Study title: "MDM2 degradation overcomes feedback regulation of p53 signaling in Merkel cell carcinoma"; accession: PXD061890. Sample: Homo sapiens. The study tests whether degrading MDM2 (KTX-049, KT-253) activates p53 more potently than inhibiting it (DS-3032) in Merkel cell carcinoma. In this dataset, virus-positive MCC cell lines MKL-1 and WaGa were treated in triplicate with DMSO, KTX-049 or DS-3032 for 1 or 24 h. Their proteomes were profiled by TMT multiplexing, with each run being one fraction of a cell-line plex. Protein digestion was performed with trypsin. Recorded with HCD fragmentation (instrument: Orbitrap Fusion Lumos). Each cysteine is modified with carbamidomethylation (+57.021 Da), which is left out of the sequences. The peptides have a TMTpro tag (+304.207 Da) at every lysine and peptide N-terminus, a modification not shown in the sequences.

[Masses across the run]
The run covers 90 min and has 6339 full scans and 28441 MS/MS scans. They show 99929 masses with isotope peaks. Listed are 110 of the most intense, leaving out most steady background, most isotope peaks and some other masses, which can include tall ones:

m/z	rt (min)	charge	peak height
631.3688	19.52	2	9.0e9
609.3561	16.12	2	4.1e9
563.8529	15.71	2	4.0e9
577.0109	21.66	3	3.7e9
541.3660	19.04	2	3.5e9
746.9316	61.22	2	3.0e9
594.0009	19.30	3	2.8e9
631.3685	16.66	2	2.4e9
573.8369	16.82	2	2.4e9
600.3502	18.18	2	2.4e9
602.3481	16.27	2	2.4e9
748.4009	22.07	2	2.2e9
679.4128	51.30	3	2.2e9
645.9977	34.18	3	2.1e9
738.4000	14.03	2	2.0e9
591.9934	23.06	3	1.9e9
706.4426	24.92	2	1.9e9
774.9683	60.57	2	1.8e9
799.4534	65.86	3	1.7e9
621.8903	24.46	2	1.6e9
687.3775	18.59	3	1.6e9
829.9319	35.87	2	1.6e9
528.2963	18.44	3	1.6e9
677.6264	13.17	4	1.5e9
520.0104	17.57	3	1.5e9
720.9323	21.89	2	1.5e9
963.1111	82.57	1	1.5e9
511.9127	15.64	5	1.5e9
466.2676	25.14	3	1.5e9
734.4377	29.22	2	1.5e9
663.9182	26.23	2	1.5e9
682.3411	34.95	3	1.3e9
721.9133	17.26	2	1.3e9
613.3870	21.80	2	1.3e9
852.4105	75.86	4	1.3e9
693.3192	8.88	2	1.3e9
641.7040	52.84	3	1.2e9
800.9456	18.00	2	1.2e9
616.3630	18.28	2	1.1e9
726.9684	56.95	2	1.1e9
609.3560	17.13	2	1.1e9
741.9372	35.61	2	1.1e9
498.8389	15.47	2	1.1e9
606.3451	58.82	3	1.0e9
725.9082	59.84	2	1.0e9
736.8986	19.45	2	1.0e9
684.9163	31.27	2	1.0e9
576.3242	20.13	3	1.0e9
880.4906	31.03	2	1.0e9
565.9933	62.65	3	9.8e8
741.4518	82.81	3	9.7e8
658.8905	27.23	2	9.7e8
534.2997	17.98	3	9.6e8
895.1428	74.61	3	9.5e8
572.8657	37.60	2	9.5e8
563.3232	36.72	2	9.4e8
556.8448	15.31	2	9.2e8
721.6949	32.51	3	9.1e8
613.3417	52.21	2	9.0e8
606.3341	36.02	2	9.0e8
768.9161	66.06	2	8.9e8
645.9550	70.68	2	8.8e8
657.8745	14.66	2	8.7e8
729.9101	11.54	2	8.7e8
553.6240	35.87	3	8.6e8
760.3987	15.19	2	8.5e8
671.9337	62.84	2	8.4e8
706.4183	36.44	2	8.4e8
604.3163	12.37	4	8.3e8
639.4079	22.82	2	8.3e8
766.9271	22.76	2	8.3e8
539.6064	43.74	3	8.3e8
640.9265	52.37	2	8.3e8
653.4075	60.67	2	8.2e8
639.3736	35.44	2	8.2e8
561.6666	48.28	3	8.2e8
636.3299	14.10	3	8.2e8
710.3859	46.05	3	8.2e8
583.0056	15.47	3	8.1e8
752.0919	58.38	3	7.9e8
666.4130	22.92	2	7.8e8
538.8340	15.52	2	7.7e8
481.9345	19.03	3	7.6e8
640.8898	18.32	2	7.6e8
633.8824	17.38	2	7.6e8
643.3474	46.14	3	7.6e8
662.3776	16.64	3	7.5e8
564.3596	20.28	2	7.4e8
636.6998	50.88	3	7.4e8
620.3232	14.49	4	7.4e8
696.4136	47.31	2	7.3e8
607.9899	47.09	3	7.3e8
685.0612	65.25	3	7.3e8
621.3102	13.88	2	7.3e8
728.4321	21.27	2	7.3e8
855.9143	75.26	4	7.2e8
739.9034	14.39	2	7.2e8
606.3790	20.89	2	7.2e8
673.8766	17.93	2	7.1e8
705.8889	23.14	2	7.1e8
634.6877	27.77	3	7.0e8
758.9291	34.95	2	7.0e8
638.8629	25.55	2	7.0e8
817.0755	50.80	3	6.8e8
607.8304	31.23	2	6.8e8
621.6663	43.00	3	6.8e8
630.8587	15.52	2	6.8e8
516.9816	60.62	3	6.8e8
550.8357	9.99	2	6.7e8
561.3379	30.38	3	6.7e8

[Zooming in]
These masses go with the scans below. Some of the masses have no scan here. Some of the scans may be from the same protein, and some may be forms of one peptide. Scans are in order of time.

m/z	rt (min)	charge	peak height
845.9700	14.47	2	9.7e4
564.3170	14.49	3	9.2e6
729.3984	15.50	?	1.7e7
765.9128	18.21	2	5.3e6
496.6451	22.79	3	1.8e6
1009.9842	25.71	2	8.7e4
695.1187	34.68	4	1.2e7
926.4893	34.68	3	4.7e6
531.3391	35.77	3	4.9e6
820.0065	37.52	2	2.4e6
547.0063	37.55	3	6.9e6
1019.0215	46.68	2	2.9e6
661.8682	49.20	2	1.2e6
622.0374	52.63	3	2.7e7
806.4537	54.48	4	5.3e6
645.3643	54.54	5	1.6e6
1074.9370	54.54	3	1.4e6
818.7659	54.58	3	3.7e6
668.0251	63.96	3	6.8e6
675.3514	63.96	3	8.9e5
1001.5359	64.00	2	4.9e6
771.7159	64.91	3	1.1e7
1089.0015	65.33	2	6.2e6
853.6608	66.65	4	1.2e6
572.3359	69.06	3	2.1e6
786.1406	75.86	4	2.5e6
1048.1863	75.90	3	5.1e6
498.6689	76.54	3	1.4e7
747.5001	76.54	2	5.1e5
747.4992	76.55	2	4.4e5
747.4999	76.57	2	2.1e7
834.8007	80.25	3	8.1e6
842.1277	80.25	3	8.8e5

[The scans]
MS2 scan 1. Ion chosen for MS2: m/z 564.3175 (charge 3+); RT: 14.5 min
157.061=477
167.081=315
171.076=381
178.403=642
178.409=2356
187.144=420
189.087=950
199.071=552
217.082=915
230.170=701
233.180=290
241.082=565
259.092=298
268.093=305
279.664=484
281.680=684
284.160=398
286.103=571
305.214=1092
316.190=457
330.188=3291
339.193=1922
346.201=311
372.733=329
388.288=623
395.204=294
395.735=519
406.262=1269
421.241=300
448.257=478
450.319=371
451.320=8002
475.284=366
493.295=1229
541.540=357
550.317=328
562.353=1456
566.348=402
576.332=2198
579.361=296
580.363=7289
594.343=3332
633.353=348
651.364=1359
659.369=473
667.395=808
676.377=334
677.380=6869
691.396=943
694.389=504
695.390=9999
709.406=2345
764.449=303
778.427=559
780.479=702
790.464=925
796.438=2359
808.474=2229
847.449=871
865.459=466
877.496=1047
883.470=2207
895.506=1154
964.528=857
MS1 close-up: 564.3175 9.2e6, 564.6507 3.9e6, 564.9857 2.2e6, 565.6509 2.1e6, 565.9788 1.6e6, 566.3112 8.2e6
Proposed peptides:
  TSTTLSSEEK (very high)
Source protein: Histone-lysine N-methyltransferase NSD2 (NSD2, O96028)
Annotation: int(ST-H2O) 171.076, int(ST) 189.087, int(SE-H2O) 199.071, int(SE) 217.082, int(EE-H2O) 241.082, int(EE) 259.092, y2-H2O++ 281.680, intact tag 305.214, y3-H2O++ 346.201, b1 406.262, y1 451.320, b2-H2O 475.284, b2 493.295, y2-H2O 562.353, a3 566.348, b3-H2O 576.332, y2 580.363, b3 594.343, a4 667.395, b4-H2O 677.380, y3-H2O 691.396, b4 695.390, y3 709.406, y4-H2O 778.427, a5 780.479, b5-H2O 790.464, y4 796.438, b5 808.474, y5-H2O 865.459, b6-H2O 877.496, y5 883.470, b6 895.506, b7-H2O 964.528

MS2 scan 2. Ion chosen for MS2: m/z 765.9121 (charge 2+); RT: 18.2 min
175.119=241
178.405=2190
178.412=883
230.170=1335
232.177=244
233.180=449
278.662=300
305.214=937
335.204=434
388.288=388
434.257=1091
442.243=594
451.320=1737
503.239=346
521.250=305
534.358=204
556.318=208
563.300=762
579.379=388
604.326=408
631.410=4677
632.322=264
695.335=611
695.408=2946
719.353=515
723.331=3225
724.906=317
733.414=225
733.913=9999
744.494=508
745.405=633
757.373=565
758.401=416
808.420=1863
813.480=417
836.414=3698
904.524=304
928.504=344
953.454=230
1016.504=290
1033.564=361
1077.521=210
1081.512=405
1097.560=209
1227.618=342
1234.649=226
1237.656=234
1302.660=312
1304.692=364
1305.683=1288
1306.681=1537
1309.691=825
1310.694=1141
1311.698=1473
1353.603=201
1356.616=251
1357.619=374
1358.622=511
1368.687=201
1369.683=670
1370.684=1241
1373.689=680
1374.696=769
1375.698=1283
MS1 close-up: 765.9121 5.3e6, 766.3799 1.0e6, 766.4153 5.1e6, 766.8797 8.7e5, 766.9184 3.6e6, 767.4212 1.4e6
Proposed peptides:
  EECIPM[+15.9949]K (very high)
Source protein: Histone-lysine N-methyltransferase NSD2 (NSD2, O96028)
Annotation: intact tag 305.214, b1 434.257, y1 451.320, y2-CH4SO 534.358, b2 563.300, y3-CH4SO 631.410, a3 695.335, y3 695.408, b3 723.331, precursor-CH4SO++ 733.913, y4-CH4SO 744.494, a4 808.420, b4 836.414, y5-CH4SO 904.524, b6-CH4SO 1016.504, y6-CH4SO 1033.564, y6 1097.560

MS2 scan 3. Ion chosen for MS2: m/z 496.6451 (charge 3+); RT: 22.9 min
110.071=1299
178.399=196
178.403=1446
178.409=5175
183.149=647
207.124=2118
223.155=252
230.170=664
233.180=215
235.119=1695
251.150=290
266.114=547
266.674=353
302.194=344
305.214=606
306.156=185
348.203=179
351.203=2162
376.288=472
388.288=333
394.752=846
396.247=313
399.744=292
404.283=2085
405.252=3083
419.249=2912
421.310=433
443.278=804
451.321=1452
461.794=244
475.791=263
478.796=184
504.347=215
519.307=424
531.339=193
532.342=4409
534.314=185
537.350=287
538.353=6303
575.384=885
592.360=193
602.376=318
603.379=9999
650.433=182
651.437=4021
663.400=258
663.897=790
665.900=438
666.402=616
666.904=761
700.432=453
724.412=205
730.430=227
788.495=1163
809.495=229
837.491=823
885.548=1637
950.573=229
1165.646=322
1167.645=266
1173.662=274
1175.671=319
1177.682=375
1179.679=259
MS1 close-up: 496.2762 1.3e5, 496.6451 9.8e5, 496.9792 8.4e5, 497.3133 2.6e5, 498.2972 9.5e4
Proposed peptides:
  VQAPHLSK (very high)
Source protein: Rho GTPase-activating protein 18 (ARHGAP18, Q8N392)
Annotation: imm H 110.071, int(PH-CO) 207.124, int(HL-CO) 223.155, int(PH) 235.119, int(HL) 251.150, intact tag 305.214, int(APH) 306.156, int(PHL) 348.203, a1 376.288, y4++ 394.752, b1 404.283, b5++ 419.249, y5++ 443.278, y1 451.321, b6++ 475.791, y6++ 478.796, a2 504.347, b7++ 519.307, b2 532.342, y7-NH3++ 534.314, y2 538.353, a3 575.384, b3 603.379, y3 651.437, b4 700.432, y4 788.495, a5 809.495, b5 837.491, y5 885.548, b6 950.573

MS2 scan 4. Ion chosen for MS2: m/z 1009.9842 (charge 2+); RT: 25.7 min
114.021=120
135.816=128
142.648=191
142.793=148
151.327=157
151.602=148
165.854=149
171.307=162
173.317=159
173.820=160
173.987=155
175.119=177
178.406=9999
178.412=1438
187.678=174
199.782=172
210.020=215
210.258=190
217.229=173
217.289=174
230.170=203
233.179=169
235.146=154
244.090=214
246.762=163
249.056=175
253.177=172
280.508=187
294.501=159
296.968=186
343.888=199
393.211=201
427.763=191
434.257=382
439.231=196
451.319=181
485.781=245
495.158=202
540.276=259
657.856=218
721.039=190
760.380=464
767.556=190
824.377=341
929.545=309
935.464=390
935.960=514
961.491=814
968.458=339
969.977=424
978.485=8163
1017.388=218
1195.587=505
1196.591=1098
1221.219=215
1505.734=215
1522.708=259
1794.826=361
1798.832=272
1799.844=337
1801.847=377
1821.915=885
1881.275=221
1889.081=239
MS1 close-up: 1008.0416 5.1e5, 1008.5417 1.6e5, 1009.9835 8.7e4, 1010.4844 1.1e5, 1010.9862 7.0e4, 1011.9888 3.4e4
Proposed peptides:
  EM[+15.9949]QDVQGALQCYTR (high)
Source protein: UDP-N-acetylglucosamine--peptide N-acetylglucosaminyltransferase 110 kDa subunit (OGT, O15294)
Annotation: y1 175.119, b1 434.257, y3 439.231, b4-CH4SO 760.380, b4 824.377, y8 968.458, y10 1195.587

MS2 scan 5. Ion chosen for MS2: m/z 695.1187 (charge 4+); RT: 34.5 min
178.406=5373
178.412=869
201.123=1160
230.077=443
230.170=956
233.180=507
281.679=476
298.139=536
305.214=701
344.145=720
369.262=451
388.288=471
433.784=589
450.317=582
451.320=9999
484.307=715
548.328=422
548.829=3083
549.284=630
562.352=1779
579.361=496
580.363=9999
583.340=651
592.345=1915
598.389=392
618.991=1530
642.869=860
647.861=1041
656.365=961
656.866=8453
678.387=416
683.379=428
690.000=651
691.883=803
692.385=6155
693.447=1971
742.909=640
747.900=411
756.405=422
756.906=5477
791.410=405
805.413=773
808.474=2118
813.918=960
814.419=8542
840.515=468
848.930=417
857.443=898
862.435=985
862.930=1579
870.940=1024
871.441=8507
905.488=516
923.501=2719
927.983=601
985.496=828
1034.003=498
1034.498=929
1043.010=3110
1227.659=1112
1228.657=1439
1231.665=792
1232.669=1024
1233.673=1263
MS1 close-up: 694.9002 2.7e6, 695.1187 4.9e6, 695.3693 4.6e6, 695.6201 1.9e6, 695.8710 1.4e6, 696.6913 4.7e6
Proposed peptides:
  KETESEAEDNLDDLEK (very high)
Source protein: Serine/arginine repetitive matrix protein 1 (SRRM1, Q8IYB3)
Annotation: int(DN) 230.077, y2-H2O++ 281.679, intact tag 305.214, int(LDD) 344.145, b1++ 369.262, b2++ 433.784, y1 451.320, b3++ 484.307, b4++ 548.829, y2-H2O 562.352, y2 580.363, b5-H2O++ 583.340, b5++ 592.345, b6-H2O++ 647.861, b6++ 656.866, b7-H2O++ 683.379, b7++ 692.385, y3 693.447, b8-H2O++ 747.900, b8++ 756.906, b9-H2O++ 805.413, y4 808.474, b9++ 814.419, b10-H2O++ 862.435, b10-NH3++ 862.930, b10++ 871.441, y5-H2O 905.488, y5 923.501, b11++ 927.983, b12++ 985.496, b13-H2O++ 1034.003, b13-NH3++ 1034.498, b13++ 1043.010

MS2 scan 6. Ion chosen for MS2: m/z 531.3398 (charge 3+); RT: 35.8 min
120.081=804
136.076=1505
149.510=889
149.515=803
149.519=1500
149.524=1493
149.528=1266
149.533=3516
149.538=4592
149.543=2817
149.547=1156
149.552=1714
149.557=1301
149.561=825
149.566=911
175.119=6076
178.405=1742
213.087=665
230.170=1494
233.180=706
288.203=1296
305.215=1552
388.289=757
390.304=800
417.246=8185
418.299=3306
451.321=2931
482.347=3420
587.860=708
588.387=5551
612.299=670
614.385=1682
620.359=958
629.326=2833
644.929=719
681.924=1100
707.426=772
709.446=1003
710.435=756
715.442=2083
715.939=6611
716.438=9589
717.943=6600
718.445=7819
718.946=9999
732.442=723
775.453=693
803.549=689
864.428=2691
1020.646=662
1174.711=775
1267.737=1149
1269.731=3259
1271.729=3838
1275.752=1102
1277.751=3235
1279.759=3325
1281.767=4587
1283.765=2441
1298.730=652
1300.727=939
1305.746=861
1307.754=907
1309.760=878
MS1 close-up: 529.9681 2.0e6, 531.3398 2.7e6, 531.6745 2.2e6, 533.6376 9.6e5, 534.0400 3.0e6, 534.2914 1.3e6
Proposed peptides:
  LLKPDIER (high)
Source protein: Transcription elongation factor, mitochondrial (TEFM, Q96QE5)
Annotation: y1 175.119, intact tag 305.215, a1 390.304, y3 417.246, b1 418.299, b3++ 482.347, y7++ 587.860, b5++ 588.387, y5-NH3 612.299, y5 629.326, b6++ 644.929, b7++ 709.446, y7 1174.711

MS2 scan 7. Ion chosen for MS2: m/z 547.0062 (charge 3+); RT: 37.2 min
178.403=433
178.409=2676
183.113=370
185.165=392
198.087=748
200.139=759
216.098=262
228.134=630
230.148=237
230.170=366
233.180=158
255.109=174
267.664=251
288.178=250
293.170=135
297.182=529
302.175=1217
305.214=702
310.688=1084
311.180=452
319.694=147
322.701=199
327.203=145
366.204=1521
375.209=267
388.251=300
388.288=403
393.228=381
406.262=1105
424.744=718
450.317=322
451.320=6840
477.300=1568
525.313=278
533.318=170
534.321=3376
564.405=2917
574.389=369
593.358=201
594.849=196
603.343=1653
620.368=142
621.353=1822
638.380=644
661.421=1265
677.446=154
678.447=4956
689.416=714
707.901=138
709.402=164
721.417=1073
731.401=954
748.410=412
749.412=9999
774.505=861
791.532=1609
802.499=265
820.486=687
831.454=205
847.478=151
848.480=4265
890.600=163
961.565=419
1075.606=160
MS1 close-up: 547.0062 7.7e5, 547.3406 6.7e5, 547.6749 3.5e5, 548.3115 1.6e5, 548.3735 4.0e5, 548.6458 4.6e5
Proposed peptides:
  TAGSQVINLK (very high)
Source protein: Zinc finger protein 532 (ZNF532, Q9HCE3)
Annotation: int(SQ-H2O) 198.087, int(QV-CO) 200.139, int(SQ) 216.098, int(QV) 228.134, intact tag 305.214, int(VIN) 327.203, b1 406.262, y1 451.320, b2 477.300, b3 534.321, y2 564.405, a4 593.358, b4-H2O 603.343, b4 621.353, y3-NH3 661.421, y3 678.447, a5 721.417, b5-H2O 731.401, b5 749.412, y4-NH3 774.505, y4 791.532, a6 820.486, b6-NH3 831.454, b6 848.480, y5 890.600, b7 961.565, b8 1075.606

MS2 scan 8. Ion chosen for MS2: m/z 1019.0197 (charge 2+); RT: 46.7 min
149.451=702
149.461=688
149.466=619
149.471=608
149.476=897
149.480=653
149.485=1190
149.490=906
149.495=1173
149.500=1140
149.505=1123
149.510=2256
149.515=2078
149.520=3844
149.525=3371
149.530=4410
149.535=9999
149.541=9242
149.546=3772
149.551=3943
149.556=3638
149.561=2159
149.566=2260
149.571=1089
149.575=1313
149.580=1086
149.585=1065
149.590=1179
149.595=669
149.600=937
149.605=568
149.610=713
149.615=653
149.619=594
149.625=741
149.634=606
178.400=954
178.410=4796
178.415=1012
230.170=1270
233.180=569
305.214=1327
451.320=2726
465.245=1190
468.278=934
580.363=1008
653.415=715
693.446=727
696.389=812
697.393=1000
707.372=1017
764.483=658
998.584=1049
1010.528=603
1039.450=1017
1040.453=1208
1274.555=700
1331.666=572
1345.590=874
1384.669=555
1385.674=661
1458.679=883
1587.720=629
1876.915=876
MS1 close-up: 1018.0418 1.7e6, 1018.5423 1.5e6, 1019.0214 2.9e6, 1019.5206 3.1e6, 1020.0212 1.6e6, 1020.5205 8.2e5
Proposed peptides:
  CLECGDSFALEK (high)
Source protein: Zinc finger protein 532 (ZNF532, Q9HCE3)
Annotation: intact tag 305.214, y1 451.320, b1 465.245, y2 580.363, y3 693.446, b3 707.372, y4 764.483, y6 998.584, b6 1039.450, b6 iso1 1040.453

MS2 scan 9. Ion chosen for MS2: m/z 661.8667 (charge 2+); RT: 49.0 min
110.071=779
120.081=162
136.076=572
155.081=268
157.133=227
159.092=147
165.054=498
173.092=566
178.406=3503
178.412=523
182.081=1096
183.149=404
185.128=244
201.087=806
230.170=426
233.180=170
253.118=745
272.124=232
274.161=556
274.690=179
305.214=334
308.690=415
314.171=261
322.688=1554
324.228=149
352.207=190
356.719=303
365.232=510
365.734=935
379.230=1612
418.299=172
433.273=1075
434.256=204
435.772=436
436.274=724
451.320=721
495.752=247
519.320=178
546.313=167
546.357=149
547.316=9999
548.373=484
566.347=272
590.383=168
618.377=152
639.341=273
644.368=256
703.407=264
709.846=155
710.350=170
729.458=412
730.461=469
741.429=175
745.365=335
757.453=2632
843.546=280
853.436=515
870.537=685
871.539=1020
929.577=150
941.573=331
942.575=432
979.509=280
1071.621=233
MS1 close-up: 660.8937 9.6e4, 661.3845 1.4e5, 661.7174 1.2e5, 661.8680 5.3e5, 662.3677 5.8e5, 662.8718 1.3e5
Proposed peptides:
  QNPLLAEAY (very high)
Source protein: UDP-N-acetylglucosamine--peptide N-acetylglucosaminyltransferase 110 kDa subunit (OGT, O15294)
Annotation: imm Y 136.076, int(LA-CO) 157.133, int(AE-CO) 173.092, y1 182.081, int(LA) 185.128, int(AE) 201.087, y2 253.118, int(AEA) 272.124, intact tag 305.214, int(LAE) 314.171, int(PLL) 324.228, b1 433.273, a2 519.320, b2 547.316, b3 644.368, a4 729.458, b4 757.453, b5 870.537, b6 941.573

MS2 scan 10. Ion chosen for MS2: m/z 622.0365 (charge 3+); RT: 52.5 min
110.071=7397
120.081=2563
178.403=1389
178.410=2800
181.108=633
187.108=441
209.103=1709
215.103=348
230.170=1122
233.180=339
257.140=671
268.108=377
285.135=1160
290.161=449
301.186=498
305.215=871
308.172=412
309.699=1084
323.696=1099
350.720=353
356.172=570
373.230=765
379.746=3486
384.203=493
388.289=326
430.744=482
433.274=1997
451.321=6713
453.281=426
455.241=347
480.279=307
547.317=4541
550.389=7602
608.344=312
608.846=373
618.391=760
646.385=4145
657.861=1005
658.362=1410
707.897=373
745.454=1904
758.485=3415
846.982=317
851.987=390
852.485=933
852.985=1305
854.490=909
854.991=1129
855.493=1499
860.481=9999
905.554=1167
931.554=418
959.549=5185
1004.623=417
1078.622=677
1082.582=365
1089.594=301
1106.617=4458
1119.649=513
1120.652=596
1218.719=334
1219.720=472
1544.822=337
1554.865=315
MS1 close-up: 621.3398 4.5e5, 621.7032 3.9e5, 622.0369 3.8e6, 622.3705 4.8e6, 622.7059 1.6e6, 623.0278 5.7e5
Proposed peptides:
  QNVVDVFHAVK (very high)
Source protein: Receptor-type tyrosine-protein phosphatase kappa (PTPRK, Q15262)
Annotation: imm H 110.071, imm F 120.081, int(HA-CO) 181.108, int(VD-CO) 187.108, int(HA) 209.103, int(VD) 215.103, int(FH-CO) 257.140, int(FH) 285.135, intact tag 305.215, int(HAV) 308.172, int(FHA) 356.172, y4++ 379.746, int(VFH) 384.203, b1 433.274, y1 451.321, y5++ 453.281, int(VFHA) 455.241, b2 547.317, y2 550.389, a3 618.391, b3 646.385, b9++ 657.861, b9++ iso1 658.362, b4 745.454, y4 758.485, b5 860.481, y5 905.554, a6 931.554, b6 959.549, y6 1004.623, a7 1078.622, b7-NH3 1089.594, b7 1106.617, y7 1119.649, y7 iso1 1120.652, y8 1218.719, y8 iso1 1219.720

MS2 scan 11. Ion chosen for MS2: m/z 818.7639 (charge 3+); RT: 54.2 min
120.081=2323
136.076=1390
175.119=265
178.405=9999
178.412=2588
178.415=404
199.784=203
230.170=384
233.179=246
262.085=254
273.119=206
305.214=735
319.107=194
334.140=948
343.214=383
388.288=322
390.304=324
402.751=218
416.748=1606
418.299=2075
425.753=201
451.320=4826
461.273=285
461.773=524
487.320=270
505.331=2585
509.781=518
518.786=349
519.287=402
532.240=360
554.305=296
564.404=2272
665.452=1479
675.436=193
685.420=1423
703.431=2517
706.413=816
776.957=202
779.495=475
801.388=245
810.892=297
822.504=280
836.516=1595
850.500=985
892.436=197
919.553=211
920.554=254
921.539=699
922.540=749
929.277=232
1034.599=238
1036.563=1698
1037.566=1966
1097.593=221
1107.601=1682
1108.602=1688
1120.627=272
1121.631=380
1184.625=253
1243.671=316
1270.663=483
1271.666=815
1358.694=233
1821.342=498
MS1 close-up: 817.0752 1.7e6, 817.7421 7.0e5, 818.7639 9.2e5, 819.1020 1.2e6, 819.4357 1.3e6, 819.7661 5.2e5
Proposed peptides:
  ISPTFADAYSNM[+15.9949]GNTLK (very high)
Source protein: UDP-N-acetylglucosamine--peptide N-acetylglucosaminyltransferase 110 kDa subunit (OGT, O15294)
Annotation: imm F 120.081, imm Y 136.076, int(NM[+15.9949]) 262.085, int(GNT) 273.119, intact tag 305.214, int(NM[+15.9949]G) 319.107, int(FAD) 334.140, a1 390.304, b1 418.299, y1 451.320, b2-H2O 487.320, b2 505.331, int(PTFAD) 532.240, y2 564.404, y3 665.452, a4 675.436, b4-H2O 685.420, b4 703.431, y4 779.495, a5 822.504, y5 836.516, b5 850.500, y6-CH4SO 919.553, b6 921.539, b6 iso1 922.540, b7 1036.563, b7 iso1 1037.566, y7 1097.593, b8 1107.601, b8 iso1 1108.602, y8-CH4SO 1120.627, y8 1184.625, b9 1270.663

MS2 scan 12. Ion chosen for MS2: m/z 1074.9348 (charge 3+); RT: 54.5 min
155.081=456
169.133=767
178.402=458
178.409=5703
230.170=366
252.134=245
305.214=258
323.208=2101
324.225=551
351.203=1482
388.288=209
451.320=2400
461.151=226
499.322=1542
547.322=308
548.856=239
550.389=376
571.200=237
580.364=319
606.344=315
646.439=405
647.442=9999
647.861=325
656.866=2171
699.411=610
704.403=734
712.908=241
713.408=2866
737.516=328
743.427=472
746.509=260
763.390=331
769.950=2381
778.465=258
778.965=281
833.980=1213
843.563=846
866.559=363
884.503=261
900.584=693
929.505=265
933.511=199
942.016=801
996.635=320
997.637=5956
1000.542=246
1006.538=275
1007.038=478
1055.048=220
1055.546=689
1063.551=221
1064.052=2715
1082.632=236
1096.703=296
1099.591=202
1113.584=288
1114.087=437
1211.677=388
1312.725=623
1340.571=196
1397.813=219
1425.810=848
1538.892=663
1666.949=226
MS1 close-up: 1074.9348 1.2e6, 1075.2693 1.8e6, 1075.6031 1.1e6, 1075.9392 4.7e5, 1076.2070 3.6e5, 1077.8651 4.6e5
Proposed peptides:
  KESEETIIQTDEDVPGPVPVK (very high)
Source protein: Receptor-type tyrosine-protein phosphatase kappa (PTPRK, Q15262)
Annotation: int(PG) 155.081, int(PGP) 252.134, intact tag 305.214, y3++ 324.225, int(VPGP) 351.203, y1 451.320, int(TDED) 461.151, y7++ 499.322, int(PGPVPV) 547.322, y8++ 548.856, y2 550.389, b5++ 606.344, y3 647.442, b6-H2O++ 647.861, b6++ 656.866, b7-H2O++ 704.403, b7++ 713.408, b1 737.516, y4 746.509, b8++ 769.950, b9++ 833.980, y5 843.563, b2 866.559, b10++ 884.503, y6 900.584, b11-NH3++ 933.511, b11++ 942.016, y7 997.637, b12++ 1006.538, b12++ iso1 1007.038, b13-H2O++ 1055.048, b13-NH3++ 1055.546, b13++ 1064.052, b4 1082.632, y8 1096.703, b14++ 1113.584, b14++ iso1 1114.087, b5 1211.677, b6 1312.725, a7 1397.813, b7 1425.810, b8 1538.892, b9 1666.949

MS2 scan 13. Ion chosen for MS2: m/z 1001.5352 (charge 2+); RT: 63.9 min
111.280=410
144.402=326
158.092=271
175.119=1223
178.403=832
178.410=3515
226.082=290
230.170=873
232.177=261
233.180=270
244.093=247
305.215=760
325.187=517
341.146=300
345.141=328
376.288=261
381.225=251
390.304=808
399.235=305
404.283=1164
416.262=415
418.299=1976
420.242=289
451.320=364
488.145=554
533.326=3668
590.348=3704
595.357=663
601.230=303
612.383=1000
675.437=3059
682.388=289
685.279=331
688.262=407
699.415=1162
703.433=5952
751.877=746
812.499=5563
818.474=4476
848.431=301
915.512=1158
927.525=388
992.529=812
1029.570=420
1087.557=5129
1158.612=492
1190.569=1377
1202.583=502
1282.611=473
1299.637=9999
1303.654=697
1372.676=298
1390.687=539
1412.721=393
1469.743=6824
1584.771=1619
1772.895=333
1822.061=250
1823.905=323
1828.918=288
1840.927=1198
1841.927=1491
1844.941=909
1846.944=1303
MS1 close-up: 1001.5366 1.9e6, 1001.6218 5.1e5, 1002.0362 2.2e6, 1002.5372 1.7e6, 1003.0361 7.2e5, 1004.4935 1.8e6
Proposed peptides:
  LDGIPDCDISPVQIR (very high)
Source protein: Protein MIS12 homolog (MIS12, Q9H081)
Annotation: y1-NH3 158.092, y1 175.119, intact tag 305.215, int(PVQ) 325.187, a1 390.304, y3-NH3 399.235, y3 416.262, b1 418.299, int(PDCD) 488.145, b2 533.326, b3 590.348, y5-NH3 595.357, int(PDCDI) 601.230, y5 612.383, a4 675.437, y6-NH3 682.388, int(PDCDIS) 688.262, y6 699.415, b4 703.433, y7 812.499, b6 915.512, y8 927.525, precursor-H2O++ 992.529, y9 1087.557, b8 1190.569, y10 1202.583, y11-NH3 1282.611, y11 1299.637, b9 1303.654, b10-H2O 1372.676, b10 1390.687, y12 1412.721, y13 1469.743, y14 1584.771

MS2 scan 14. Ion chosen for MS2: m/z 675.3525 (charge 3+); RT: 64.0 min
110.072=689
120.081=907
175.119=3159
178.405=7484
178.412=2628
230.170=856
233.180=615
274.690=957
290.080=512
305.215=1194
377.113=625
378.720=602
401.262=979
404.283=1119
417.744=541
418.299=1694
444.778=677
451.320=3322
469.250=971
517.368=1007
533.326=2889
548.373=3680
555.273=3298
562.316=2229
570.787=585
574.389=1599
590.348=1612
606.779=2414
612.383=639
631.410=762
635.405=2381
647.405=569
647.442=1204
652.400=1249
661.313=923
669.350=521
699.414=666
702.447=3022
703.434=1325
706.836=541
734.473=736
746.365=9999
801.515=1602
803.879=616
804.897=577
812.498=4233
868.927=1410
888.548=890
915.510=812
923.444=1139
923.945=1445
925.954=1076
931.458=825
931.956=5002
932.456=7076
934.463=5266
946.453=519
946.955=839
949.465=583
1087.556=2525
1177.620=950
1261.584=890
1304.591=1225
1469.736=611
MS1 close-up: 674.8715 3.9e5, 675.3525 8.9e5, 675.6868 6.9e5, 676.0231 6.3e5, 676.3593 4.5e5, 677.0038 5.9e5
Compared with scan 13, the neutral mass is about 21.98 Da heavier. Shared peaks include scan 13's b2, b3, b4, y1, y5, y6, y7 and y9.
Proposed peptides:
  LDGIPDCDISPVQIR + a sodium ion in place of a proton (+21.982 Da) (site open) (high)
Source protein: Protein MIS12 homolog (MIS12, Q9H081)
Annotation: y1 175.119, intact tag 305.215, b1 418.299, b2 533.326, b3 590.348, y5 612.383, y11++ 661.313, precursor-H2O+++ 669.350, y6 699.414, b4 703.434, y13++ 746.365, y14++ 803.879, y7 812.498, y9 1087.556, y11-NH3 1304.591

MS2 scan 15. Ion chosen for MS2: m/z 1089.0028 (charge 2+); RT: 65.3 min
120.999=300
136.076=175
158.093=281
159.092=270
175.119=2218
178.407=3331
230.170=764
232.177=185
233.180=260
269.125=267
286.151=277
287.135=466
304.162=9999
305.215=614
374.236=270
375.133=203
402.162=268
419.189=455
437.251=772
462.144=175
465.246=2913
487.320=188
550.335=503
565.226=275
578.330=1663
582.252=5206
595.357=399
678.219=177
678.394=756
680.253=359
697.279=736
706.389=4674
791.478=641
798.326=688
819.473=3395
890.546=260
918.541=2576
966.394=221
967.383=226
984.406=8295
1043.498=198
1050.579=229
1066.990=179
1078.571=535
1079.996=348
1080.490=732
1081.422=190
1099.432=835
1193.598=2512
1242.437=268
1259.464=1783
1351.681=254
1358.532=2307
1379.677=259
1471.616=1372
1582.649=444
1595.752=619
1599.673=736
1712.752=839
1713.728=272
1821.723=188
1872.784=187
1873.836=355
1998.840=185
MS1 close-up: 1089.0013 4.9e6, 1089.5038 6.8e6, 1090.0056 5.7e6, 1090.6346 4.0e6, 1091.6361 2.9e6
Proposed peptides:
  CLQIVCDWTDYDER (very high)
Source protein: UDP-N-acetylglucosamine--peptide N-acetylglucosaminyltransferase 110 kDa subunit (OGT, O15294)
Annotation: imm Y 136.076, y1-NH3 158.093, imm W 159.092, y1 175.119, y2-H2O 286.151, y2-NH3 287.135, y2 304.162, intact tag 305.215, int(VCD) 375.133, y3-NH3 402.162, y3 419.189, a1 437.251, int(CDW) 462.144, b1 465.246, a2 550.335, y4-NH3 565.226, b2 578.330, y4 582.252, a3 678.394, y5-NH3 680.253, y5 697.279, b3 706.389, a4 791.478, y6 798.326, b4 819.473, a5 890.546, b5 918.541, y7-H2O 966.394, y7-NH3 967.383, y7 984.406, a6 1050.579, b6 1078.571, precursor-H2O++ 1079.996, precursor-NH3++ 1080.490, y8-H2O 1081.422, y8 1099.432, b7 1193.598, y9-NH3 1242.437, y9 1259.464, a8 1351.681, y10 1358.532, b8 1379.677, y11 1471.616, y12-NH3 1582.649, b10 1595.752, y12 1599.673, y13 1712.752, b12 1873.836

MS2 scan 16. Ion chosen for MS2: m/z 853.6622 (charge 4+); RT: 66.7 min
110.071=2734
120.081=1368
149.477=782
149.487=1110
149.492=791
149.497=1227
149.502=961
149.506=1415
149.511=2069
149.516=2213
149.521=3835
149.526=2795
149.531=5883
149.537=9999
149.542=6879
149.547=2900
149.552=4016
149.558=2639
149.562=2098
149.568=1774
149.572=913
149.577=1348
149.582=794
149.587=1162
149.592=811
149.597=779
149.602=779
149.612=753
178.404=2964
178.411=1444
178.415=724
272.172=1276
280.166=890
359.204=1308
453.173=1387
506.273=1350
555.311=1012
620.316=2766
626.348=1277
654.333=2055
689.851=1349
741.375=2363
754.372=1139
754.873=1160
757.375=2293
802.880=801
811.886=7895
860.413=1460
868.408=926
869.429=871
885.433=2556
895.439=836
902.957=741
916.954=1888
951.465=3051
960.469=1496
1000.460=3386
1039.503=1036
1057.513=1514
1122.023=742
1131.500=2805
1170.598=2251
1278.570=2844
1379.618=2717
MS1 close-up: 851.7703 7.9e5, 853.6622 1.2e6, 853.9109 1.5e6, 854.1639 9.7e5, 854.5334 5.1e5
Proposed peptides:
  SYADQSTLHAEDPLSITFMDQHNFSPR (very high)
Source protein: Receptor-type tyrosine-protein phosphatase kappa (PTPRK, Q15262)
Annotation: imm H 110.071, imm F 120.081, y2 272.172, y3 359.204, int(HAED) 453.173, y4 506.273, b2 555.311, y5 620.316, b3 626.348, b9++ 654.333, b10++ 689.851, b4 741.375, b11++ 754.372, b11++ iso1 754.873, y6 757.375, b12-H2O++ 802.880, b12++ 811.886, b13++ 860.413, y7-NH3 868.408, b5 869.429, y7 885.433, y15++ 895.439, b14++ 916.954, b15-H2O++ 951.465, b15++ 960.469, y8 1000.460, b7-H2O 1039.503, b7 1057.513, y9 1131.500, b8 1170.598, y10 1278.570, y11 1379.618

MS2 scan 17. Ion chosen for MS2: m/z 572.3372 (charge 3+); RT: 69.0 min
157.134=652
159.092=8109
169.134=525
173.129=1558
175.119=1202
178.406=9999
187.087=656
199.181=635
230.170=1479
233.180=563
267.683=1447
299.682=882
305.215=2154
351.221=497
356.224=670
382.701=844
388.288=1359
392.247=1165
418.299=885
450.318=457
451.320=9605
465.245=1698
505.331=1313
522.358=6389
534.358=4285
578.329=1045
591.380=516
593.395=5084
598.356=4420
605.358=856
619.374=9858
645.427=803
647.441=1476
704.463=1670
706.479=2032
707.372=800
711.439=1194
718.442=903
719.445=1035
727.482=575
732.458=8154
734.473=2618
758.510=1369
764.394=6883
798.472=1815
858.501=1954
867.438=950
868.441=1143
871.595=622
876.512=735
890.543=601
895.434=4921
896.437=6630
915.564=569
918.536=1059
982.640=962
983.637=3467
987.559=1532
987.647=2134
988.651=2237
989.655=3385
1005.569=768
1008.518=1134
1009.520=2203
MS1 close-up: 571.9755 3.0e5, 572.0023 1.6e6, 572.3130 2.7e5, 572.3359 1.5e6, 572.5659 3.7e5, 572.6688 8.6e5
Proposed peptides: not identified
Part of the spectrum fits: CLEGMILAAK/3 at m/z 572.00, with y1 451.320, y2 522.358, b2 578.329, y3 593.395, y4 706.479, b3 707.372, b4 764.394, b5 895.434, b6 1008.518

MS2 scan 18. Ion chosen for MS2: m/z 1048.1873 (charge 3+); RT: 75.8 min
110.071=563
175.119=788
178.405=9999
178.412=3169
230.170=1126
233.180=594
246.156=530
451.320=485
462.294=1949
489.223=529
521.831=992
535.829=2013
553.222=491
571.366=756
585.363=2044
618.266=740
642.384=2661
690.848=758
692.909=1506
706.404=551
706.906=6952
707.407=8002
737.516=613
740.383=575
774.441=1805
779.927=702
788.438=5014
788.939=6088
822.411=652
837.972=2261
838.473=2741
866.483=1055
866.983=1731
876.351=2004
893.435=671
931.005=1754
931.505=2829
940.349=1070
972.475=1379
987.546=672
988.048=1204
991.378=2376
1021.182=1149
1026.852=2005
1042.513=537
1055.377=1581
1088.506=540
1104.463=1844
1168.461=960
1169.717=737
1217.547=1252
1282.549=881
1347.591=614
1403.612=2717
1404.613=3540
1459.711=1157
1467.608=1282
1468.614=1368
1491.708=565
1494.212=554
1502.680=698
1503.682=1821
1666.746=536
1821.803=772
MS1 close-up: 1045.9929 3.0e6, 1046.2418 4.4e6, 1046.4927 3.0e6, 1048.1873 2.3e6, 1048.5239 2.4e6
Proposed peptides:
  KGEFVNEYVGELIDEEECM[+15.9949]AR at M+1 (very high)
Source protein: Histone-lysine N-methyltransferase NSD2 (NSD2, O96028)
Annotation: y1 175.119, y2 246.156, b3++ 462.294, y4-CH4SO 489.223, b4++ 535.829, y4 553.222, b5++ 585.363, y5-CH4SO 618.266, b6++ 642.384, b7++ 706.906, b7++ iso1 707.407, b1 737.516, b8-NH3++ 779.927, b8++ 788.438, b8++ iso1 788.939, b9++ 837.972, b9++ iso1 838.473, b10++ 866.483, b10++ iso1 866.983, y7-CH4SO 876.351, b11++ 931.005, b11++ iso1 931.505, y7 940.349, b12++ 987.546, b12++ iso1 988.048, y8-CH4SO 991.378, y8 1055.377, y9-CH4SO 1104.463, y9 1168.461, b5 1169.717, y10-CH4SO 1217.547, y12-CH4SO 1403.612, y12-CH4SO iso1 1404.613, y12 1467.608, y12 iso1 1468.614, y13-CH4SO 1502.680, y13-CH4SO iso1 1503.682

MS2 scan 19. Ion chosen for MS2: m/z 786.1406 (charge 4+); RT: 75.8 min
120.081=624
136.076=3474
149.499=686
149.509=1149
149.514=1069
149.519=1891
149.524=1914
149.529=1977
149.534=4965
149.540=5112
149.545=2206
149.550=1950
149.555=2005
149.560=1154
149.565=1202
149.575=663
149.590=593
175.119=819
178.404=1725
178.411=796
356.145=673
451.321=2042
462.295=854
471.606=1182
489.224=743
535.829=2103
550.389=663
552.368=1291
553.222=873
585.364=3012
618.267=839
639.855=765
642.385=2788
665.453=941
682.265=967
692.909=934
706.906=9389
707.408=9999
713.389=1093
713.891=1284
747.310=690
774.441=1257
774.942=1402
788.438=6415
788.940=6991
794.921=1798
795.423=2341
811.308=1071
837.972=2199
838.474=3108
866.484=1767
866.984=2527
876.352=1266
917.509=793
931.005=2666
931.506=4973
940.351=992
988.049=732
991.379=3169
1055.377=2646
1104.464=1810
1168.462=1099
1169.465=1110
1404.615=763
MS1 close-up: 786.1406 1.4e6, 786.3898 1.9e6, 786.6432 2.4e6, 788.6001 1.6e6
Proposed peptides:
  KGEFVNEYVGELIDEEECM[+15.9949]AR (very high)
Source protein: Histone-lysine N-methyltransferase NSD2 (NSD2, O96028)
Annotation: imm F 120.081, imm Y 136.076, y1 175.119, b3++ 462.295, y4-CH4SO 489.224, b4++ 535.829, y4 553.222, b5++ 585.364, y5-CH4SO 618.267, b6++ 642.385, y5 682.265, b7++ 706.906, b7++ iso1 707.408, y6-CH4SO 747.310, b8++ 788.438, b8++ iso1 788.940, y6 811.308, b9++ 837.972, b9++ iso1 838.474, b10++ 866.484, b10++ iso1 866.984, y7-CH4SO 876.352, b11++ 931.005, b11++ iso1 931.506, y7 940.351, y8-CH4SO 991.379, y8 1055.377, y9-CH4SO 1104.464, y9 1168.462, y9 iso1 1169.465

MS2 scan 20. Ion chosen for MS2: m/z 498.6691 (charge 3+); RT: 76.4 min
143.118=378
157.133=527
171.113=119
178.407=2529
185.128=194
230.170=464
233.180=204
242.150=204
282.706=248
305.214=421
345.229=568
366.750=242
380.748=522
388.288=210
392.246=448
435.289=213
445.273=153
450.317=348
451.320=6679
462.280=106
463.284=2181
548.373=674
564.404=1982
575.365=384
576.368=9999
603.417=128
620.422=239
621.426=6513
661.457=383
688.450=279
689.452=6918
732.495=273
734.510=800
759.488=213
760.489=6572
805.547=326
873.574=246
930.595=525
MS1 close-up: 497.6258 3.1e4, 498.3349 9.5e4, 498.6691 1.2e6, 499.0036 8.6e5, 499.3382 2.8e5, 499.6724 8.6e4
Proposed peptides:
  SALLALGLK (very high)
Source protein: Splicing factor 3A subunit 3 (SF3A3, Q12874)
Annotation: int(LG-CO) 143.118, int(AL-CO) 157.133, int(LG) 171.113, int(AL) 185.128, int(ALG) 242.150, y2++ 282.706, intact tag 305.214, b1 392.246, a2 435.289, b2-H2O 445.273, y1 451.320, b2 463.284, a3 548.373, y2 564.404, b3 576.368, y3-H2O 603.417, y3 621.426, a4 661.457, b4 689.452, a5 732.495, y4 734.510, b5 760.489, y5 805.547, b6 873.574, b7 930.595

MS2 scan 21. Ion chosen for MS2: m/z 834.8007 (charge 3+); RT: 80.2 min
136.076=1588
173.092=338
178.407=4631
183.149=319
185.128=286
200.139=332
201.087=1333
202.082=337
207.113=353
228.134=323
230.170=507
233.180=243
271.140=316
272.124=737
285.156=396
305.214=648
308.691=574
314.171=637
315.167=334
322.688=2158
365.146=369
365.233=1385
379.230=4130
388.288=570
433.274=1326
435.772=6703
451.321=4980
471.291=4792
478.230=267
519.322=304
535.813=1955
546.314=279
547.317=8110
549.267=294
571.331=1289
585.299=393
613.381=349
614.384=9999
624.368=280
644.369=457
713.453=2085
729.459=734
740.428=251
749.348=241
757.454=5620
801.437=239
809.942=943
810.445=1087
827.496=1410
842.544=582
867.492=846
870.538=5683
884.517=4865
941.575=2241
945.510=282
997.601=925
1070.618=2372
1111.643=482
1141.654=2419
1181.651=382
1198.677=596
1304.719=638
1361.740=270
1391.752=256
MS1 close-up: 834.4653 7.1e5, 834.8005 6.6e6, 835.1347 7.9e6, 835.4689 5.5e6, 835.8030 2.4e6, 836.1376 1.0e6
Against scan 9, the neutral mass is about 1179.66 Da heavier. Shared peaks include scan 9's b1, b2, b3, b4, b5 and b6. Shifted by that mass: scan 9's y1 to 1361.740 (y9 here).
Proposed peptides:
  QNPLLAEAYSNLGNVYK (very high)
Source protein: UDP-N-acetylglucosamine--peptide N-acetylglucosaminyltransferase 110 kDa subunit (OGT, O15294)
Annotation: imm Y 136.076, int(AE-CO) 173.092, int(LA) 185.128, int(NL-CO) 200.139, int(AE) 201.087, int(SN) 202.082, int(NL) 228.134, int(GNV) 271.140, int(AEA) 272.124, int(NLG) 285.156, intact tag 305.214, int(LAE) 314.171, int(SNL) 315.167, int(YSN) 365.146, b1 433.274, y1 451.321, int(YSNL) 478.230, a2 519.322, b2 547.317, y2 614.384, b3 644.369, y3 713.453, a4 729.459, b4-NH3 740.428, b4 757.454, y4 827.496, a5 842.544, y5-NH3 867.492, b5 870.538, y5 884.517, b6 941.575, y6 997.601, b7 1070.618, y7 1111.643, b8 1141.654, y8-NH3 1181.651, y8 1198.677, b9 1304.719, y9 1361.740, b10 1391.752

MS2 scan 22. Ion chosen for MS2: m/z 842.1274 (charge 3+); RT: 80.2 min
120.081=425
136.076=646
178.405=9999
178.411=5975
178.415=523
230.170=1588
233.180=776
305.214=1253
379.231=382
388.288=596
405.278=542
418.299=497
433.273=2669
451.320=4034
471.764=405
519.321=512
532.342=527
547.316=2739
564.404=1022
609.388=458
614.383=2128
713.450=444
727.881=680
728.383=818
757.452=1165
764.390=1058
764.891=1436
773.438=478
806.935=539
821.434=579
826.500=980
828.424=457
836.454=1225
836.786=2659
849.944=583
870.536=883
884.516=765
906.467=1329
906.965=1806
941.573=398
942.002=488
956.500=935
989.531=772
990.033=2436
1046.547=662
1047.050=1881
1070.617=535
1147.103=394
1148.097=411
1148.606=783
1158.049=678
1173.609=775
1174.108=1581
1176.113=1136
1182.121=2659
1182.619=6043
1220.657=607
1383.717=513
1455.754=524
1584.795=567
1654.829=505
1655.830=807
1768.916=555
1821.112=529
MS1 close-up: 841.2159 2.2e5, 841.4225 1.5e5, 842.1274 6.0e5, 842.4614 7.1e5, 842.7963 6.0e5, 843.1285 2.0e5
Proposed peptides: no reliable match

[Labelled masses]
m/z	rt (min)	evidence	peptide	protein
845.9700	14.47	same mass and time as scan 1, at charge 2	TSTTLSSEEK	NSD2
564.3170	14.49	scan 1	TSTTLSSEEK	NSD2
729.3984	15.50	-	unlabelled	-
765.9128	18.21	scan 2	EECIPM[+15.9949]K	NSD2
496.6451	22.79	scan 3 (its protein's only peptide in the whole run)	VQAPHLSK	ARHGAP18 (rests on one peptide)
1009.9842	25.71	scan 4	EM[+15.9949]QDVQGALQCYTR	OGT
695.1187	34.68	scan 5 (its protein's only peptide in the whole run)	KETESEAEDNLDDLEK	SRRM1 (rests on one peptide)
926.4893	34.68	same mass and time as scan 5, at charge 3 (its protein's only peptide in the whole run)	KETESEAEDNLDDLEK	SRRM1 (rests on one peptide)
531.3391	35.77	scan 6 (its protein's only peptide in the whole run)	LLKPDIER	TEFM (rests on one peptide)
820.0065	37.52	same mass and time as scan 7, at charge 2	TAGSQVINLK	ZNF532
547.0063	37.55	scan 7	TAGSQVINLK	ZNF532
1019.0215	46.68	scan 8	CLECGDSFALEK	ZNF532
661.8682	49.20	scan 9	QNPLLAEAY	OGT
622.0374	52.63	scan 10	QNVVDVFHAVK	PTPRK
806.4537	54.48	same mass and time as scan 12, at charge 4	KESEETIIQTDEDVPGPVPVK	PTPRK
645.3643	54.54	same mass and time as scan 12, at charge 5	KESEETIIQTDEDVPGPVPVK	PTPRK
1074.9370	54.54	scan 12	KESEETIIQTDEDVPGPVPVK	PTPRK
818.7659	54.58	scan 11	ISPTFADAYSNM[+15.9949]GNTLK	OGT
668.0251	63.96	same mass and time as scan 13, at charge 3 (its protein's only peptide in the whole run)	LDGIPDCDISPVQIR	MIS12 (rests on one peptide)
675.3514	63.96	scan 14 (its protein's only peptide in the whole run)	LDGIPDCDISPVQIR and a sodium ion in place of a proton (+21.982 Da), position not fixed by the fragments	MIS12 (rests on one peptide)
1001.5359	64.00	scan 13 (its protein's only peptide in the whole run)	LDGIPDCDISPVQIR	MIS12 (rests on one peptide)
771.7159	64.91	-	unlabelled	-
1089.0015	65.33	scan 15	CLQIVCDWTDYDER	OGT
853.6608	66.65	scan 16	SYADQSTLHAEDPLSITFMDQHNFSPR	PTPRK
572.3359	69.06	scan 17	unlabelled	-
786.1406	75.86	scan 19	KGEFVNEYVGELIDEEECM[+15.9949]AR	NSD2
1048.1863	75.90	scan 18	KGEFVNEYVGELIDEEECM[+15.9949]AR at M+1	NSD2
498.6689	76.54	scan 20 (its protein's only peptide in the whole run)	SALLALGLK	SF3A3 (rests on one peptide)
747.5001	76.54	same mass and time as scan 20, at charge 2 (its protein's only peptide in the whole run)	SALLALGLK	SF3A3 (rests on one peptide)
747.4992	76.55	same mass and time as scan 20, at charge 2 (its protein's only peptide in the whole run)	SALLALGLK	SF3A3 (rests on one peptide)
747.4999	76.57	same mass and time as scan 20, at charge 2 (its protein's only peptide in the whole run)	SALLALGLK	SF3A3 (rests on one peptide)
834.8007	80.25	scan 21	QNPLLAEAYSNLGNVYK	OGT
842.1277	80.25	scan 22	unlabelled	-

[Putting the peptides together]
- Scans 1, 2, 18 and 19: 3 peptides of Histone-lysine N-methyltransferase NSD2 (NSD2, O96028). These scans cover residues 392-398, 1085-1105 and 1208-1217 of its 1365 residues.
- Scans 4, 9, 11, 15 and 21: 5 peptides of UDP-N-acetylglucosamine--peptide N-acetylglucosaminyltransferase 110 kDa subunit (OGT, O15294). These scans cover residues 84-100, 390-420 and 472-485 of its 1046 residues.
- Scans 7 and 8: 2 peptides of Zinc finger protein 532 (ZNF532, Q9HCE3). These scans cover residues 460-469 and 618-629 of its 1301 residues.
- Scans 10, 12 and 16: 3 peptides of Receptor-type tyrosine-protein phosphatase kappa (PTPRK, Q15262). These scans cover residues 476-496, 804-830 and 1399-1409 of its 1439 residues.